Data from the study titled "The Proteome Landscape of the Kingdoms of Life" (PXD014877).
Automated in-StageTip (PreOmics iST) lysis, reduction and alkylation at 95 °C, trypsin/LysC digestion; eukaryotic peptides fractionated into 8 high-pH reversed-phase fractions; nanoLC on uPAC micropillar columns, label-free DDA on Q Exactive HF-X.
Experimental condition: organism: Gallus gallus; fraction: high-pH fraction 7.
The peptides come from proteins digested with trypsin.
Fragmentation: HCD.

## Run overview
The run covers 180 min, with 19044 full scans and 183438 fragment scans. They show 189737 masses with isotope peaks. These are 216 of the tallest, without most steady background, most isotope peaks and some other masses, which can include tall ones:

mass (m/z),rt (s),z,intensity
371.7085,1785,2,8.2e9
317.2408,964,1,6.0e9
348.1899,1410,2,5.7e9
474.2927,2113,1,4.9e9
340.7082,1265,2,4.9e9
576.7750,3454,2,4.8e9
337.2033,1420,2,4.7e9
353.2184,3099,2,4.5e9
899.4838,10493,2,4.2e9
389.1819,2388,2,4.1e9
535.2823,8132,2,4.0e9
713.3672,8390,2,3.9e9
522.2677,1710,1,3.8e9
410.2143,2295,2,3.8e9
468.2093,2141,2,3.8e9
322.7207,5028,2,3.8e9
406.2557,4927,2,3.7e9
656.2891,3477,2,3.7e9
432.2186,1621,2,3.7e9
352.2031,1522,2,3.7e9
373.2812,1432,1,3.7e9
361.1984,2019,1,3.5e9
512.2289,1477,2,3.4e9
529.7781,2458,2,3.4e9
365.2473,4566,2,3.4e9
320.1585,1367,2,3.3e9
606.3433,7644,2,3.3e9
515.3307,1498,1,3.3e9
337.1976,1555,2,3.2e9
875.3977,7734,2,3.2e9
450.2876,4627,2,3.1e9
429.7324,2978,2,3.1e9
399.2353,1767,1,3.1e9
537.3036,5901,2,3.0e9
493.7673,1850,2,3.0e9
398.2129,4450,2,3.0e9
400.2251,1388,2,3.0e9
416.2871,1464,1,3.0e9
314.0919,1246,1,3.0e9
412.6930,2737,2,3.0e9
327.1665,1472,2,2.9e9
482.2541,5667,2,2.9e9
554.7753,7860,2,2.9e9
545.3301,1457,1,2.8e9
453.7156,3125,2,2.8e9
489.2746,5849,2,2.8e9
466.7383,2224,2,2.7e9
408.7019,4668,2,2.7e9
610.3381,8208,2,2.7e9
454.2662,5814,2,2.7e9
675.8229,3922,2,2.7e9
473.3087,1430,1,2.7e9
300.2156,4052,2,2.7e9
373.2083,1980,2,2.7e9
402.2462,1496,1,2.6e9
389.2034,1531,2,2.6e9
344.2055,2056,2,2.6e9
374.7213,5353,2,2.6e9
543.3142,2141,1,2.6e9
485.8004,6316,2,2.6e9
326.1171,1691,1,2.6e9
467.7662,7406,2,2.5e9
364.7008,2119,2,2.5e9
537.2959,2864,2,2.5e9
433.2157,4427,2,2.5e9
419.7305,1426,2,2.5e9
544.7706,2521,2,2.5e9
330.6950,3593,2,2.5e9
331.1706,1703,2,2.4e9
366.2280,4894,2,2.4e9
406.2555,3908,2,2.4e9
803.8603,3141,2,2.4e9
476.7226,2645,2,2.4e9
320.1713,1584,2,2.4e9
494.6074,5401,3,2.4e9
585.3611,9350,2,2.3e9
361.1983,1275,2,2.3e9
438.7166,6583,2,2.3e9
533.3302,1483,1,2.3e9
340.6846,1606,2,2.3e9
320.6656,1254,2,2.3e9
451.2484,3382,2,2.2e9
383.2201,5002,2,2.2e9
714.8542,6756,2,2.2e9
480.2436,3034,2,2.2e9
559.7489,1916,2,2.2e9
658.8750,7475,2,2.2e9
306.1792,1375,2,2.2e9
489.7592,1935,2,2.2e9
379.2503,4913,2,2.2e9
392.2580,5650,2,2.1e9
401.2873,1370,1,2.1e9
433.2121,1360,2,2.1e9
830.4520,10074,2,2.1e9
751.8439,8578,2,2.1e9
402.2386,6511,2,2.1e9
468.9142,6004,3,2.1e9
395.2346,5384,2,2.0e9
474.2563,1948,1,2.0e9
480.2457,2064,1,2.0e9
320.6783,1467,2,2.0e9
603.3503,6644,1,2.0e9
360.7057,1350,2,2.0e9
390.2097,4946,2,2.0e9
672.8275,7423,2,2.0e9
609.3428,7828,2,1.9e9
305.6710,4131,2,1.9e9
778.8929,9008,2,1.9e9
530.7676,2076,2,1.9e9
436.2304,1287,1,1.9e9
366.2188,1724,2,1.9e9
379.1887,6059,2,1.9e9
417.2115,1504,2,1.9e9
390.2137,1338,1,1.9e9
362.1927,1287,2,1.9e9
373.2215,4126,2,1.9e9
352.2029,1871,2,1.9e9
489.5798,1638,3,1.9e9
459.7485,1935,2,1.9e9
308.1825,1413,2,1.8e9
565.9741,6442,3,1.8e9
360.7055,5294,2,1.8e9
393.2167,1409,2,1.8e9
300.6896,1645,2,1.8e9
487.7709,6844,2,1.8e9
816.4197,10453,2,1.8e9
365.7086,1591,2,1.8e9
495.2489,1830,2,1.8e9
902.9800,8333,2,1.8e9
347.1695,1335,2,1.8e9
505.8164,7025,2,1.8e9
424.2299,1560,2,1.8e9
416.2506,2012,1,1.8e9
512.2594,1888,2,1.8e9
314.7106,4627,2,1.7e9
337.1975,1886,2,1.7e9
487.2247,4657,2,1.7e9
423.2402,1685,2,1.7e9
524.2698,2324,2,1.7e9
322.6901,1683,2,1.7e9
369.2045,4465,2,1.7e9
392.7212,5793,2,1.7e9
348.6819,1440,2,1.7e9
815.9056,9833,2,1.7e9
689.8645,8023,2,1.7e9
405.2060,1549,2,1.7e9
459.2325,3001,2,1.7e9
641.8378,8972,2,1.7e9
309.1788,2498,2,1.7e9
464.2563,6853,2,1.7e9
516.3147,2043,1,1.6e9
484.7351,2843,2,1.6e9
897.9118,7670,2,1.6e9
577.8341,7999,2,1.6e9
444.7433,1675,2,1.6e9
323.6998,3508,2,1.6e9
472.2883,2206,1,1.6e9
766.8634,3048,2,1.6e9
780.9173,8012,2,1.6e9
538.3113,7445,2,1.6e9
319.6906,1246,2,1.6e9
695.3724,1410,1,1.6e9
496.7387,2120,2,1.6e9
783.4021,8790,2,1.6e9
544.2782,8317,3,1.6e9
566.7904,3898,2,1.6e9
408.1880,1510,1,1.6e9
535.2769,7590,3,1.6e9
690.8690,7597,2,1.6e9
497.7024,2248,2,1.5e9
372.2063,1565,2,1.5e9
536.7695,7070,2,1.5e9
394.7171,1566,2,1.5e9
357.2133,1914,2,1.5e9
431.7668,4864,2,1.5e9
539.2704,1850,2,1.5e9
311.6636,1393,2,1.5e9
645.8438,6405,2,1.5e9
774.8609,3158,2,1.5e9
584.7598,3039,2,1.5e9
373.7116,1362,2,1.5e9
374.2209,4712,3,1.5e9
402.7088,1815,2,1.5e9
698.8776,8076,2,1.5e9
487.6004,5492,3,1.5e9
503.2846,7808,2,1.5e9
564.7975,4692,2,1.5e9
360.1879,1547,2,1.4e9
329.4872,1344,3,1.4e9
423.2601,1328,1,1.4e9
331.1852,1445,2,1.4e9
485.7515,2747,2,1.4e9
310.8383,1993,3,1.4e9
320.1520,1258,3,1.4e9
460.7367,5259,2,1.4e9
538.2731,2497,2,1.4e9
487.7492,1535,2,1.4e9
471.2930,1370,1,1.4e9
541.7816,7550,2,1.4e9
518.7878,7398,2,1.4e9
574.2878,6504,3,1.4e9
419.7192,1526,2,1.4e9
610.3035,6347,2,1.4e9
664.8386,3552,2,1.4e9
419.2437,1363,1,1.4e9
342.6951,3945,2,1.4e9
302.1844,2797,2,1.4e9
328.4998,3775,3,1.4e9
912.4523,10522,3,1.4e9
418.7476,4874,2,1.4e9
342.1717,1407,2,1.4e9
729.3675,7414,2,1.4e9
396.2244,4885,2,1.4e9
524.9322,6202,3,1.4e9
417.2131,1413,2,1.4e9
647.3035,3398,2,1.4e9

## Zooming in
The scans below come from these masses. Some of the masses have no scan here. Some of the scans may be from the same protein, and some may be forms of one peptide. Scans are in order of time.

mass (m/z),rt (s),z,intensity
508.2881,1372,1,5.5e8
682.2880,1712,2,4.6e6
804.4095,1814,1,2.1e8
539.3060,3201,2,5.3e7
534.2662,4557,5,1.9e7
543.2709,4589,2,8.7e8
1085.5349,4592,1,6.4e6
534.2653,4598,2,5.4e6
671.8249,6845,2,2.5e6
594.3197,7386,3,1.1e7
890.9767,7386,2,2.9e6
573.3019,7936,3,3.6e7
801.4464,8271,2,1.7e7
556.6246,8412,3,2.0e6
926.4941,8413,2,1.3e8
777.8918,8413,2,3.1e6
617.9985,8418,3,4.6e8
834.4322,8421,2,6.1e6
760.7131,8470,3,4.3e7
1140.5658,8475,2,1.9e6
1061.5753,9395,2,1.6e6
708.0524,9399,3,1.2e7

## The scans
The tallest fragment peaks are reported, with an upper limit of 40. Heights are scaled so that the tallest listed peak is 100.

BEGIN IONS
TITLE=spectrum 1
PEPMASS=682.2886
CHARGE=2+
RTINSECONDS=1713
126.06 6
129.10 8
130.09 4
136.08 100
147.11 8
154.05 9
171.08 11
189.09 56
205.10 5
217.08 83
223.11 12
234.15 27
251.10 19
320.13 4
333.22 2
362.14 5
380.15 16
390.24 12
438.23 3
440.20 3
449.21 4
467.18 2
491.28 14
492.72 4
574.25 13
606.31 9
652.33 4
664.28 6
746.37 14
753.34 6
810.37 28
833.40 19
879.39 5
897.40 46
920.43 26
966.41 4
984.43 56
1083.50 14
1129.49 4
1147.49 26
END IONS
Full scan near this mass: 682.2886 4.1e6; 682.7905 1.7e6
Explained peaks: y1-H2O = 129.10, y1-NH3 = 130.09, Y immonium = 136.08, y1 = 147.11, a2 = 189.09, b2 = 217.08, internal YS-CO = 223.11, y2 = 234.15, internal YS = 251.10, y3 = 333.22, b3-H2O = 362.14, b3 = 380.15, y4 = 390.24, y9-H2O 2+ = 440.20, b4 = 467.18, y5 = 491.28, y10 2+ = 492.72, y11 2+ = 574.25, y6 = 606.31, y8-CH4SO = 746.37, y7 = 753.34, y8 = 810.37, y9-CH4SO = 833.40, y9-H2O = 879.39, y9 = 897.40, y10-CH4SO = 920.43, y10-H2O = 966.41, y10 = 984.43, y11-CH4SO = 1083.50, y11-H2O = 1129.49, y11 = 1147.49
Hits:
  SEYSSGM[+15.9949]DTGVSK 99%
Protein: ATP-dependent RNA helicase (DDX31, A0A8V1AJY9)

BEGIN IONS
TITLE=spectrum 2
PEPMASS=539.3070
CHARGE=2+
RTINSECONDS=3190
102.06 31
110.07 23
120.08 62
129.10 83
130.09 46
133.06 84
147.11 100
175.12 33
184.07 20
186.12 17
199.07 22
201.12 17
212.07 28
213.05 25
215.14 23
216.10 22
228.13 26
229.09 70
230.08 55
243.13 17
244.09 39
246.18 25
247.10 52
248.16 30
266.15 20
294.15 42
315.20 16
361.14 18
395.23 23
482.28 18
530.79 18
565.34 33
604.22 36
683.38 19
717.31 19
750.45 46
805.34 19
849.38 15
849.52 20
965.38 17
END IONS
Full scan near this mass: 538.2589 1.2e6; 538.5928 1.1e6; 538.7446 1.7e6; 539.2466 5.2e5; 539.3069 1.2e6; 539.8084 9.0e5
Explained peaks: F immonium = 120.08, y1-H2O = 129.10, y1-NH3 = 130.09, y1 = 147.11, b2-NH3 = 212.07, b2 = 229.09, y2 = 248.16, y3 = 395.23, y8 2+ = 482.28, p-NH3 2+ = 530.79, y5 = 565.34, b6 = 683.38, y6 = 750.45, y7 = 849.52
Hits:
  NNVK[+57.0215]GIFTK 75%
  none of these 25%
Protein: Hemoglobin subunit alpha-A (HBAA, P01994) (or a close relative), if the peptide is right

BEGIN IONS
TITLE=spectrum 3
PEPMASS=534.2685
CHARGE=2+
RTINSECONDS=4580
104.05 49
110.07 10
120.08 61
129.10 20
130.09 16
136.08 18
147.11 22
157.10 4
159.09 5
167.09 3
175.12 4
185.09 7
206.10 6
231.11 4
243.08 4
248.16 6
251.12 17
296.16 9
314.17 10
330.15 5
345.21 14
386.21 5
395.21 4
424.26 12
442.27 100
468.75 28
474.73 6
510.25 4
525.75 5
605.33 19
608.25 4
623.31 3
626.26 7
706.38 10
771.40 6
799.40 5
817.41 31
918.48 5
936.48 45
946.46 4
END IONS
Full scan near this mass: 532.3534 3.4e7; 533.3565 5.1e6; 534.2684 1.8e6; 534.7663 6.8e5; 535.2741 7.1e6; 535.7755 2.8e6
Explained peaks: M immonium = 104.05, F immonium = 120.08, y1-H2O = 129.10, y1-NH3 = 130.09, Y immonium = 136.08, y1 = 147.11, internal T[-18.0106]T-CO = 157.10, internal T[-18.0106]T = 185.09, internal FT[-18.0106] = 231.11, y2 = 248.16, a2 = 251.12, internal PPT = 296.16, y3 = 345.21, y7-H2O 2+ = 386.21, y7 2+ = 395.21, y4-H2O = 424.26, y4 = 442.27, y8 2+ = 468.75, p-NH3 2+ = 525.75, y5 = 605.33, b5-H2O = 608.25, b5 = 626.26, y6 = 706.38, y7-H2O = 771.40, y8-H2O = 918.48, y8 = 936.48
Hits:
  MFT[-18.0106]TYPPTK 90%
Protein: Hemoglobin subunit alpha-A (HBAA, P01994) (or a close relative)

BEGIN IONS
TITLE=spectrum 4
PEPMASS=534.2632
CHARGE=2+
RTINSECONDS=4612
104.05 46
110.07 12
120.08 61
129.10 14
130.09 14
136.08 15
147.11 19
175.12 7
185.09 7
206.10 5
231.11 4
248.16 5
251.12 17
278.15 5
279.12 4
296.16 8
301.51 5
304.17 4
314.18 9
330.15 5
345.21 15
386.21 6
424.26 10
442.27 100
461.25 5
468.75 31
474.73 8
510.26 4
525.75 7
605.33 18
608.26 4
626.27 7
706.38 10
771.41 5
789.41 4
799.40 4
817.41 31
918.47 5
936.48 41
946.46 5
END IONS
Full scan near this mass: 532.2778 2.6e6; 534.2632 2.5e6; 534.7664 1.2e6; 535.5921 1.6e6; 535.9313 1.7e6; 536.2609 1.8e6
Same precursor as scan 3. Recurring here: that scan's y1, y2, y3, y4, y5, y6, y8 and y8 2+.
Explained peaks: M immonium = 104.05, F immonium = 120.08, y1-H2O = 129.10, y1-NH3 = 130.09, Y immonium = 136.08, y1 = 147.11, internal T[-18.0106]T = 185.09, internal FT[-18.0106] = 231.11, y2 = 248.16, a2 = 251.12, internal PPT-H2O = 278.15, b2 = 279.12, internal PPT = 296.16, y3 = 345.21, y7-H2O 2+ = 386.21, y4-H2O = 424.26, y4 = 442.27, y8 2+ = 468.75, p-NH3 2+ = 525.75, y5 = 605.33, b5-H2O = 608.26, b5 = 626.27, y6 = 706.38, y7-H2O = 771.41, y7 = 789.41, y8-H2O = 918.47, y8 = 936.48
Hits:
  MFT[-18.0106]TYPPTK 85%
  none of these 15%
Protein: Hemoglobin subunit alpha-A (HBAA, P01994) (or a close relative)

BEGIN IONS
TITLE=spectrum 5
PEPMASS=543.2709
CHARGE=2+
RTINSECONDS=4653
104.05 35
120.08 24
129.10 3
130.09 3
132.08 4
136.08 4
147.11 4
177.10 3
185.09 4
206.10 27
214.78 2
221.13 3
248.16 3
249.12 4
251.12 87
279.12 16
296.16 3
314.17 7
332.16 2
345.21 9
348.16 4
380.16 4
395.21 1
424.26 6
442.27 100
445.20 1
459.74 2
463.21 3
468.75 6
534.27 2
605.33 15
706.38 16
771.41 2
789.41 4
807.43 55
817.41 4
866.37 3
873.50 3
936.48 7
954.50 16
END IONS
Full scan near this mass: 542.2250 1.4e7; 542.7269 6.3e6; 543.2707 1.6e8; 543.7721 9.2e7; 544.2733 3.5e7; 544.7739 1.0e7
Relative to scan 3, the neutral mass is about 18.00 Da heavier. The peaks in common include scan 3's y1, y2, y3, y4, y5 and y6. Moved by the same mass: that scan's y8 to 954.50.
Explained peaks: M immonium = 104.05, F immonium = 120.08, y1-H2O = 129.10, y1-NH3 = 130.09, Y immonium = 136.08, y1 = 147.11, internal FT-CO = 221.13, y2 = 248.16, internal FT = 249.12, a2 = 251.12, b2 = 279.12, internal PPT = 296.16, y3 = 345.21, b3 = 380.16, y7-H2O 2+ = 395.21, y4-H2O = 424.26, y4 = 442.27, b4-H2O = 463.21, y8-H2O 2+ = 468.75, p-H2O 2+ = 534.27, y5 = 605.33, y6 = 706.38, y7-H2O = 789.41, y7 = 807.43, y8-H2O = 936.48, y8 = 954.50
Hits:
  MFTTYPPTK 99%
Protein: Hemoglobin subunit alpha-A (HBAA, P01994) (or a close relative)

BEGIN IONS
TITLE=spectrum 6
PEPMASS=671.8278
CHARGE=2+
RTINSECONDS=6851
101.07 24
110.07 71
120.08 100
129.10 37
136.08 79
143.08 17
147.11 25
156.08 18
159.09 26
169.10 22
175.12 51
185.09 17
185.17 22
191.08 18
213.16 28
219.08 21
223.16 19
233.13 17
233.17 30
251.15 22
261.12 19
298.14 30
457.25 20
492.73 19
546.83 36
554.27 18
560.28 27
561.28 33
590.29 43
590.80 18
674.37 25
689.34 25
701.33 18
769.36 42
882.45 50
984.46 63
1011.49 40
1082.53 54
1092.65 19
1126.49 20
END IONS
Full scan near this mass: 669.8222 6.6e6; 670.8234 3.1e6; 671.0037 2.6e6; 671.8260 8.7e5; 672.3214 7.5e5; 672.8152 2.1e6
Explained peaks: Y immonium = 136.08, y1 = 175.12, a2 = 191.08, b2 = 219.08, b5 = 560.28, y8 = 882.45, y9 = 1011.49
Hits:
  AM[+15.9949]LEVM[+15.9949]YGAGLR 90%
Protein: Tyrosine recombinase XerC (xerC, Q8X4T6, Escherichia coli)

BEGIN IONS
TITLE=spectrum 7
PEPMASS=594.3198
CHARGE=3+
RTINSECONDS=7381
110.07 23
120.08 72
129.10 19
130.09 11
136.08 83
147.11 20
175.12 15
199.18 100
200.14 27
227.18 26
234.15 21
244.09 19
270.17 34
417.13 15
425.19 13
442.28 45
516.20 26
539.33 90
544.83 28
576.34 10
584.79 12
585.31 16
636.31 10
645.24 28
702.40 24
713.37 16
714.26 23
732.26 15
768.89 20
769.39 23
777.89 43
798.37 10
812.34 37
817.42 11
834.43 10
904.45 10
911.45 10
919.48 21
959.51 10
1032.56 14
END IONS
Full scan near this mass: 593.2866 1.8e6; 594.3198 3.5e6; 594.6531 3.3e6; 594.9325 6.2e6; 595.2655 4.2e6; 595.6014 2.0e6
Explained peaks: H immonium = 110.07, y1-H2O = 129.10, y1-NH3 = 130.09, y1 = 147.11, a2 = 199.18, b2 = 227.18, y2 = 234.15, y11 2+ = 585.31, y14 2+ = 713.37, y15-H2O 2+ = 768.89, y15-NH3 2+ = 769.39, y15 2+ = 777.89, y16 2+ = 834.43, y9 = 919.48, y10 = 1032.56
Hits:
  LIEAANHIDDIAGTLSK 99%
Protein: Hemoglobin subunit alpha-A (HBAA, P01994) (or a close relative)

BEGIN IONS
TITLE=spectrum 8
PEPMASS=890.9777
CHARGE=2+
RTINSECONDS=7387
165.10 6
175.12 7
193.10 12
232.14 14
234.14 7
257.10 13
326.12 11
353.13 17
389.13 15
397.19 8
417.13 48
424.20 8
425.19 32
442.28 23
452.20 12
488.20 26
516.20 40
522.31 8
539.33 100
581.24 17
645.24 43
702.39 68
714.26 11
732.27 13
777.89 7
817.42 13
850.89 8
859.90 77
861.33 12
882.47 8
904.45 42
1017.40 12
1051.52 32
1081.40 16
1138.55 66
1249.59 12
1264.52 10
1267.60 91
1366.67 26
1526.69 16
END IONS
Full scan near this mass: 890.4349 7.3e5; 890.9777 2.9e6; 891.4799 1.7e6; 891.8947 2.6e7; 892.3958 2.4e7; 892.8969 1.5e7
Explained peaks: y2 = 234.14, y15 2+ = 777.89, p-NH3 2+ = 882.47
Hits:
  LIEAANHIDDIAGTLSK 40%
  KIGAGAFGDVYLVEWR 15%
  none of these 45%
The evidence is split between these peptides.
Protein: Hemoglobin subunit alpha-A (HBAA, P01994) (or a close relative), if the peptide is right

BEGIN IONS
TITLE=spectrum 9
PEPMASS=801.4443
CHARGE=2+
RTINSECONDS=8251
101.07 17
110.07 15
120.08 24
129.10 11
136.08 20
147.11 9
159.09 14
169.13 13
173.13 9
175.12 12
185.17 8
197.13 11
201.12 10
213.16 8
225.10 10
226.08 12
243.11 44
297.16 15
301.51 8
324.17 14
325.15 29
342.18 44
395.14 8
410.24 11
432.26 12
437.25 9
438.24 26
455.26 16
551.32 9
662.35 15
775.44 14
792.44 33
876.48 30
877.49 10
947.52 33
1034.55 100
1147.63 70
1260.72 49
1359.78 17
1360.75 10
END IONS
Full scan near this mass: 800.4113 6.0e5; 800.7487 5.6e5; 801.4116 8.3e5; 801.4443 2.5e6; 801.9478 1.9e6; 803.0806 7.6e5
Explained peaks: a1 = 101.07, internal LS-CO = 173.13, y1 = 175.12, internal VL-CO = 185.17, internal LS = 201.12, internal VL = 213.16, b2-H2O = 225.10, b2-NH3 = 226.08, b2 = 243.11, b3-H2O = 324.17, b3-NH3 = 325.15, b3 = 342.18, y4 = 432.26, b4-H2O = 437.25, b4-NH3 = 438.24, b4 = 455.26, b5-NH3 = 551.32, y6 = 662.35, y7 = 775.44, p-H2O 2+ = 792.44, y8 = 876.48, y9 = 947.52, y10 = 1034.55, y11 = 1147.63, y12 = 1260.72, y13 = 1359.78
Hits:
  QNVLLSATITEGLSR 85%
  none of these 15%

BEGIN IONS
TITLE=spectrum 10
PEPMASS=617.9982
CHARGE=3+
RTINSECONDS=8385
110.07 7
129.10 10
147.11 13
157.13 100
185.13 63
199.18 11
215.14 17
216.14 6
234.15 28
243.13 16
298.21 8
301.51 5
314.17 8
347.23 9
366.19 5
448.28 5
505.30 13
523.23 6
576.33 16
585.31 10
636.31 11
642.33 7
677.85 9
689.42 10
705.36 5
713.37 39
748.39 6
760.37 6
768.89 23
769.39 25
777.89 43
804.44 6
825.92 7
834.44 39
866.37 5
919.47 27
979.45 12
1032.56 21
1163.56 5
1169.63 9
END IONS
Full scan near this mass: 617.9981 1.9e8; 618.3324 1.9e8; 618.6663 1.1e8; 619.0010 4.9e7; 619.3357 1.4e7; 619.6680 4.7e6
Against scan 7, the neutral mass is about 71.04 Da heavier. Recurring here: scan 7's y1, y2, y9, y10, y11 2+, y14 2+, y15 2+ and y16 2+. Shifted by that mass: that scan's b2 to 298.21 (b3 here).
Explained peaks: H immonium = 110.07, y1-H2O = 129.10, y1 = 147.11, a2 = 157.13, b2 = 185.13, internal TL = 215.14, y2-H2O = 216.14, y2 = 234.15, internal IE = 243.13, b3 = 298.21, internal IEA = 314.17, y3 = 347.23, y4 = 448.28, y5 = 505.30, y6 = 576.33, y11 2+ = 585.31, y12 2+ = 642.33, y13 2+ = 677.85, y7 = 689.42, y14 2+ = 713.37, y15-H2O 2+ = 768.89, y15-NH3 2+ = 769.39, y15 2+ = 777.89, y8 = 804.44, y16-NH3 2+ = 825.92, y16 2+ = 834.44, y9 = 919.47, y10 = 1032.56, y11 = 1169.63
Hits:
  ALIEAANHIDDIAGTLSK 99%
Protein: Hemoglobin subunit alpha-A (HBAA, P01994) (or a close relative)

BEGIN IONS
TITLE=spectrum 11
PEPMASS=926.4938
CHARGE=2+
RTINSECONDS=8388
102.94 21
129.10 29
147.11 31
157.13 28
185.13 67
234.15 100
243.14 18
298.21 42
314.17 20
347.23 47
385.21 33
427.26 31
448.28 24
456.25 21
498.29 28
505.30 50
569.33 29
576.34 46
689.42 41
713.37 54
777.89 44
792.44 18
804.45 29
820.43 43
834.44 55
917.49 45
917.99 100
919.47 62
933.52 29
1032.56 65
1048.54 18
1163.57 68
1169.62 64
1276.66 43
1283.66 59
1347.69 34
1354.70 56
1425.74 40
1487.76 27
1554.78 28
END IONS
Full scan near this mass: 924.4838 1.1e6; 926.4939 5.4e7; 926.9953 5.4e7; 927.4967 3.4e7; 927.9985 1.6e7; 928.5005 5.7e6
Same neutral mass as scan 10, in a different charge state and at about the same time. The peaks in common include scan 10's y7, y8, y9, y10, y11, y14 2+, y15 2+ and y16 2+.
Explained peaks: y1-H2O = 129.10, y1 = 147.11, a2 = 157.13, b2 = 185.13, y2 = 234.15, internal IE = 243.14, b3 = 298.21, internal IEA = 314.17, y3 = 347.23, internal IEAA = 385.21, b4 = 427.26, y4 = 448.28, b5 = 498.29, y5 = 505.30, b6 = 569.33, y6 = 576.34, y7 = 689.42, y14 2+ = 713.37, y15 2+ = 777.89, a8 = 792.44, y8 = 804.45, b8 = 820.43, y16 2+ = 834.44, p-H2O 2+ = 917.49, p-NH3 2+ = 917.99, y9 = 919.47, b9 = 933.52, y10 = 1032.56, b10 = 1048.54, b11 = 1163.57, y11 = 1169.62, b12 = 1276.66, y12 = 1283.66, b13 = 1347.69, y13 = 1354.70, y14 = 1425.74, b15-H2O = 1487.76, y15 = 1554.78
Hits:
  ALIEAANHIDDIAGTLSK 99%
Protein: Hemoglobin subunit alpha-A (HBAA, P01994) (or a close relative)

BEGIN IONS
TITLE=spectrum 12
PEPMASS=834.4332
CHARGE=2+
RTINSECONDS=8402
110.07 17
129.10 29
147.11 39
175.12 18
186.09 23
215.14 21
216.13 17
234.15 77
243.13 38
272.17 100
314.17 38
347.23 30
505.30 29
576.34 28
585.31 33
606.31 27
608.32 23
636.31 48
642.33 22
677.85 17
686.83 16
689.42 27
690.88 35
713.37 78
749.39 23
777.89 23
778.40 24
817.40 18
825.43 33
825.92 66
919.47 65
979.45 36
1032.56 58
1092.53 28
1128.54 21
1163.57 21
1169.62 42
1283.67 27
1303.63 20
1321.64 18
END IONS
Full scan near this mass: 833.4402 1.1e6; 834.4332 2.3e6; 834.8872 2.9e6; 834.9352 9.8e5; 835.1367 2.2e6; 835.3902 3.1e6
Compared with scan 7, the neutral mass is about 113.09 Da lighter. The peaks in common include scan 7's y1, y2, y9, y10, y11 2+, y14 2+ and y15 2+.
Explained peaks: H immonium = 110.07, y1-H2O = 129.10, y1 = 147.11, internal AN = 186.09, a2 = 215.14, y2-H2O = 216.13, y2 = 234.15, b2 = 243.13, b3 = 314.17, y3 = 347.23, y5 = 505.30, y6 = 576.34, y11 2+ = 585.31, a6 = 608.32, b6 = 636.31, y12 2+ = 642.33, y13 2+ = 677.85, y7 = 689.42, y14 2+ = 713.37, b7 = 749.39, y15 2+ = 777.89, y15 2+ 13C = 778.40, p-H2O 2+ = 825.43, p-NH3 2+ = 825.92, y9 = 919.47, b9 = 979.45, y10 = 1032.56, b10 = 1092.53, b11 = 1163.57, y11 = 1169.62, y12 = 1283.67, b13-H2O = 1303.63, b13 = 1321.64
Hits:
  IEAANHIDDIAGTLSK 99%
Protein: Hemoglobin subunit alpha-A (HBAA, P01994) (or a close relative)

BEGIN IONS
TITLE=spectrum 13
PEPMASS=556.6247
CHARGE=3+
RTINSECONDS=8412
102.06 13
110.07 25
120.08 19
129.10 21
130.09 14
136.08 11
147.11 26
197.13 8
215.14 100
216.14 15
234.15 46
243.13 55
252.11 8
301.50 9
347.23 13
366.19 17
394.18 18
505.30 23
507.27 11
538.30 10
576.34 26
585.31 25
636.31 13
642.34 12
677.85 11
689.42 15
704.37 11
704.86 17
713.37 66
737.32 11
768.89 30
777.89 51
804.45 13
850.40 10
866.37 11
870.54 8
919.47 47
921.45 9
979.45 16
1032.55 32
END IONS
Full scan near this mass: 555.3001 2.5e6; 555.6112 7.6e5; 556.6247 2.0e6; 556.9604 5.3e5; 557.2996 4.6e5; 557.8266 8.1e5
Same neutral mass as scan 12, in a different charge state and at about the same time. Shared peaks include scan 12's y7, y9, y10, y11 2+, y12 2+, y13 2+, y14 2+ and y15 2+.
Explained peaks: E immonium = 102.06, H immonium = 110.07, y1-H2O = 129.10, y1-NH3 = 130.09, y1 = 147.11, a2 = 215.14, y2-H2O = 216.14, y2 = 234.15, b2 = 243.13, internal NH = 252.11, y3 = 347.23, internal AANH = 394.18, y5 = 505.30, y6 = 576.34, y11 2+ = 585.31, b6 = 636.31, y12 2+ = 642.34, y13 2+ = 677.85, y7 = 689.42, y14-H2O 2+ = 704.37, y14-NH3 2+ = 704.86, y14 2+ = 713.37, y15-H2O 2+ = 768.89, y15 2+ = 777.89, y8 = 804.45, y9 = 919.47, b9 = 979.45, y10 = 1032.55
Hits:
  IEAANHIDDIAGTLSK 99%
Protein: Hemoglobin subunit alpha-A (HBAA, P01994) (or a close relative)

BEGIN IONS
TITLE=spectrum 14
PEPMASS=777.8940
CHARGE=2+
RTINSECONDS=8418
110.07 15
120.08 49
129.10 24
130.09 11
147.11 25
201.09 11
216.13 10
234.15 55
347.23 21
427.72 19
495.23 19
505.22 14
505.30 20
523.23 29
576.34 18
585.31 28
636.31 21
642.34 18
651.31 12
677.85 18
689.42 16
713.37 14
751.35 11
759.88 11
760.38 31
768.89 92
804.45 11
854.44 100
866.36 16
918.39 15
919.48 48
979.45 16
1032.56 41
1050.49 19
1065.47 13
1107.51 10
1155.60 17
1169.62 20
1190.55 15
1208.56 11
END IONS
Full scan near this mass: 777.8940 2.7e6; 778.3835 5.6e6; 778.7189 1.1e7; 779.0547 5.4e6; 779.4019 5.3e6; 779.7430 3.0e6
Against scan 12, the neutral mass is about 113.08 Da lighter. Shared peaks include that scan's y7, y9, y10, y11, y11 2+, y12 2+, y13 2+ and y14 2+. Shifted by that mass: that scan's b3 to 201.09 (b2 here), b6 to 523.23 (b5 here), b7 to 636.31 (b6 here), b9 to 866.36 (b8 here), b10 to 979.45 (b9 here).
Explained peaks: H immonium = 110.07, y1-H2O = 129.10, y1-NH3 = 130.09, y1 = 147.11, b2 = 201.09, y2-H2O = 216.13, y2 = 234.15, y3 = 347.23, a5 = 495.23, b5-H2O = 505.22, y5 = 505.30, b5 = 523.23, y6 = 576.34, y11 2+ = 585.31, b6 = 636.31, y12 2+ = 642.34, y13 2+ = 677.85, y7 = 689.42, y14 2+ = 713.37, p-H2O 2+ = 768.89, y8 = 804.45, b8 = 866.36, y9 = 919.48, b9 = 979.45, y10 = 1032.56, b10 = 1050.49, b11 = 1107.51, y11 = 1169.62, b12-H2O = 1190.55, b12 = 1208.56
Hits:
  EAANHIDDIAGTLSK 99%
Protein: Hemoglobin subunit alpha-A (HBAA, P01994) (or a close relative)

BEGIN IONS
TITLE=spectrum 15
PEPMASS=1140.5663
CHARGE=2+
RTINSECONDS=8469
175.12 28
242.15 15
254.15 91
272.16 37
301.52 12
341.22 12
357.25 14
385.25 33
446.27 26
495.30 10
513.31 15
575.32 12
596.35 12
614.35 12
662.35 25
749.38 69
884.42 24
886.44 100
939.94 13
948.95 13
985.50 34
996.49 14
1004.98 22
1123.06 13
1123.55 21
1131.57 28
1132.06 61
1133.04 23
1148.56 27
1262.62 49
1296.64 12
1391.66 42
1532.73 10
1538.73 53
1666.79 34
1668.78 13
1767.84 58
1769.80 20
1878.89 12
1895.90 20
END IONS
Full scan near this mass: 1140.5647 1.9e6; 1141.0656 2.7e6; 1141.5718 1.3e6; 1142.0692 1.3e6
Explained peaks: y1 = 175.12, internal LQ = 242.15, b3-H2O = 254.15, b3 = 272.16, internal VLQ = 341.22, a4 = 357.25, b4 = 385.25, y4 = 446.27, b5-H2O = 495.30, b5 = 513.31, y5 = 575.32, b6-H2O = 596.35, b6 = 614.35, y6 = 662.35, y7 = 749.38, y15 2+ = 884.42, y8 = 886.44, y16-NH3 2+ = 939.94, y9 = 985.50, y17-NH3 2+ = 996.49, y17 2+ = 1004.98, p-H2O 2+ = 1131.57, p-NH3 2+ = 1132.06, y10 = 1148.56, y11 = 1262.62, y12 = 1391.66, y13 = 1538.73, y14 = 1666.79, y15 = 1767.84, y16-NH3 = 1878.89, y16 = 1895.90
Hits:
  ATVLQTQFENYVHSSEGTIR 99%
Protein: ATP-dependent RNA helicase (DDX31, A0A8V1AJY9)

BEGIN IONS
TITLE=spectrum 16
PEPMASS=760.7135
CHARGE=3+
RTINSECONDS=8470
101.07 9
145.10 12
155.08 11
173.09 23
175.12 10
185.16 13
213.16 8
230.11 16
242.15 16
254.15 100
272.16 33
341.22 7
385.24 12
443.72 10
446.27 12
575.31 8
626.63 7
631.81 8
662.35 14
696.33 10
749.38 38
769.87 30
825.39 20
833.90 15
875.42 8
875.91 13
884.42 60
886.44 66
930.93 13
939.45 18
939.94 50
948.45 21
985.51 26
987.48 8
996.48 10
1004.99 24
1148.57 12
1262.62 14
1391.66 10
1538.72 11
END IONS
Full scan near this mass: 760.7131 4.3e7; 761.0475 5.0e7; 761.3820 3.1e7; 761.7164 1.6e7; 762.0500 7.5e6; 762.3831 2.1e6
Same neutral mass as scan 15, in a different charge state and at about the same time. The peaks in common include scan 15's y8, y9, y10, y11, y12, y13, y15 2+ and y17 2+.
Explained peaks: Q immonium = 101.07, a2 = 145.10, b2-H2O = 155.08, b2 = 173.09, y1 = 175.12, internal VL-CO = 185.16, internal VL = 213.16, internal QT = 230.11, internal LQ = 242.15, b3-H2O = 254.15, b3 = 272.16, internal VLQ = 341.22, b4 = 385.24, y8 2+ = 443.72, y4 = 446.27, y5 = 575.31, y11 2+ = 631.81, y6 = 662.35, y12 2+ = 696.33, y7 = 749.38, y13 2+ = 769.87, y14-NH3 2+ = 825.39, y14 2+ = 833.90, y15-H2O 2+ = 875.42, y15-NH3 2+ = 875.91, y15 2+ = 884.42, y8 = 886.44, y16-H2O 2+ = 939.45, y16-NH3 2+ = 939.94, y16 2+ = 948.45, y9 = 985.51, y17-NH3 2+ = 996.48, y17 2+ = 1004.99, y10 = 1148.57, y11 = 1262.62, y12 = 1391.66, y13 = 1538.72
Hits:
  ATVLQTQFENYVHSSEGTIR 99%
Protein: ATP-dependent RNA helicase (DDX31, A0A8V1AJY9)

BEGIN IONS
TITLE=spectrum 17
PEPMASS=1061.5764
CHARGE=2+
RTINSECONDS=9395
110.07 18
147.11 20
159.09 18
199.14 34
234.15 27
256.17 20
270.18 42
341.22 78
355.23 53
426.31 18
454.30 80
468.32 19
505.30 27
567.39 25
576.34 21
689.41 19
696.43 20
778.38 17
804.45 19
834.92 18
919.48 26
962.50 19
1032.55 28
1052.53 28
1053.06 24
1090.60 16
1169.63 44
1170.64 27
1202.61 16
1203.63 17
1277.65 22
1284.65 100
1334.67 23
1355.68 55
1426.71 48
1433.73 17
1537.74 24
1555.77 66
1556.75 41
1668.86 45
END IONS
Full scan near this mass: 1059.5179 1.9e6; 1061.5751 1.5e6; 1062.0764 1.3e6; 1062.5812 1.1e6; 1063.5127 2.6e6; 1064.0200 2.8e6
Compared with scan 11, the neutral mass is about 270.17 Da heavier. The peaks in common include that scan's y2, y5, y6, y7, y8, y9, y10 and y11. Moved by the same mass: scan 11's b8 to 1090.60 (b11 here), b11 to 1433.73 (b14 here).
Explained peaks: H immonium = 110.07, y1 = 147.11, b2 = 199.14, y2 = 234.15, internal AAL = 256.17, b3 = 270.18, b4 = 341.22, internal VAAL = 355.23, a5 = 426.31, b5 = 454.30, y5 = 505.30, b6 = 567.39, y6 = 576.34, y7 = 689.41, b7 = 696.43, y15 2+ = 778.38, y8 = 804.45, y16 2+ = 834.92, y9 = 919.48, y19 2+ = 962.50, y10 = 1032.55, p-NH3 2+ = 1053.06, b11 = 1090.60, y11 = 1169.63, y12 = 1284.65, y13 = 1355.68, y14 = 1426.71, b14 = 1433.73, y15-H2O = 1537.74, y15 = 1555.77, y16 = 1668.86
Hits:
  VVAALIEAAN[+0.9840]HIDDIAGTLSK 99%
Protein: Hemoglobin subunit alpha-A (HBAA, P01994) (or a close relative)

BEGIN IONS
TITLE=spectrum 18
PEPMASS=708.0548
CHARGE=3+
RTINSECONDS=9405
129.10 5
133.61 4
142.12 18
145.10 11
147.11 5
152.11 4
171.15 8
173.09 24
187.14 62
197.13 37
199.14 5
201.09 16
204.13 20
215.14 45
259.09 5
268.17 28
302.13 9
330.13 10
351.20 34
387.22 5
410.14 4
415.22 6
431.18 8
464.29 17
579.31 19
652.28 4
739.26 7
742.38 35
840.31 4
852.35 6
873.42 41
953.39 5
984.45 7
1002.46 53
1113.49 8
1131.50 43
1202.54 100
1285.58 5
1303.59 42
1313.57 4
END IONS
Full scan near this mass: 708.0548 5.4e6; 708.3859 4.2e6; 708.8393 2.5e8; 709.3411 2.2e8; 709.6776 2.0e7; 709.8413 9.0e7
Explained peaks: no assignments
Hits: no confident match

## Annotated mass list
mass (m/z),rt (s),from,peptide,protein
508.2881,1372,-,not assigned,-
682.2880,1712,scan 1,SEYSSGM[+15.9949]DTGVSK,DDX31
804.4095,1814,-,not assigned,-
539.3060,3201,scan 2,NNVK[+57.0215]GIFTK (uncertain),"HBAA (or a close relative), if the peptide is right"
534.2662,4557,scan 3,MFT[-18.0106]TYPPTK,HBAA (or a close relative)
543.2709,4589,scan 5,MFTTYPPTK,HBAA (or a close relative)
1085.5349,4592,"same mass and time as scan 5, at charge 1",MFTTYPPTK,HBAA (or a close relative)
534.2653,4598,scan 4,MFT[-18.0106]TYPPTK,HBAA (or a close relative)
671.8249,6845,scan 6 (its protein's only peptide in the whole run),AM[+15.9949]LEVM[+15.9949]YGAGLR,xerC (rests on one peptide)
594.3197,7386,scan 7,LIEAANHIDDIAGTLSK,HBAA (or a close relative)
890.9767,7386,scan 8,LIEAANHIDDIAGTLSK (only a guess),"HBAA (or a close relative), if the peptide is right"
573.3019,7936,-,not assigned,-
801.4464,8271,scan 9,QNVLLSATITEGLSR,-
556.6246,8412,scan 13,IEAANHIDDIAGTLSK,HBAA (or a close relative)
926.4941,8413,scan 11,ALIEAANHIDDIAGTLSK,HBAA (or a close relative)
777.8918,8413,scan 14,EAANHIDDIAGTLSK,HBAA (or a close relative)
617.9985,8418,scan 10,ALIEAANHIDDIAGTLSK,HBAA (or a close relative)
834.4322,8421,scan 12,IEAANHIDDIAGTLSK,HBAA (or a close relative)
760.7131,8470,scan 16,ATVLQTQFENYVHSSEGTIR,DDX31
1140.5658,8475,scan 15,ATVLQTQFENYVHSSEGTIR,DDX31
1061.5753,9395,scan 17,VVAALIEAAN[+0.9840]HIDDIAGTLSK,HBAA (or a close relative)
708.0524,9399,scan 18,not assigned,-

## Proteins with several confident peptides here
- Scans 1, 15 and 16: 2 peptides of ATP-dependent RNA helicase (DDX31, A0A8V1AJY9). These scans cover residues 593-612 and 696-708 of its 727 residues.
- Scans 3, 4, 5, 7, 10, 11, 12, 13, 14 and 17: 6 peptides of Hemoglobin subunit alpha-A (HBAA, P01994). These scans cover residues 33-41 and 63-83 of its 142 residues. Scans 2 and 8 may belong here too.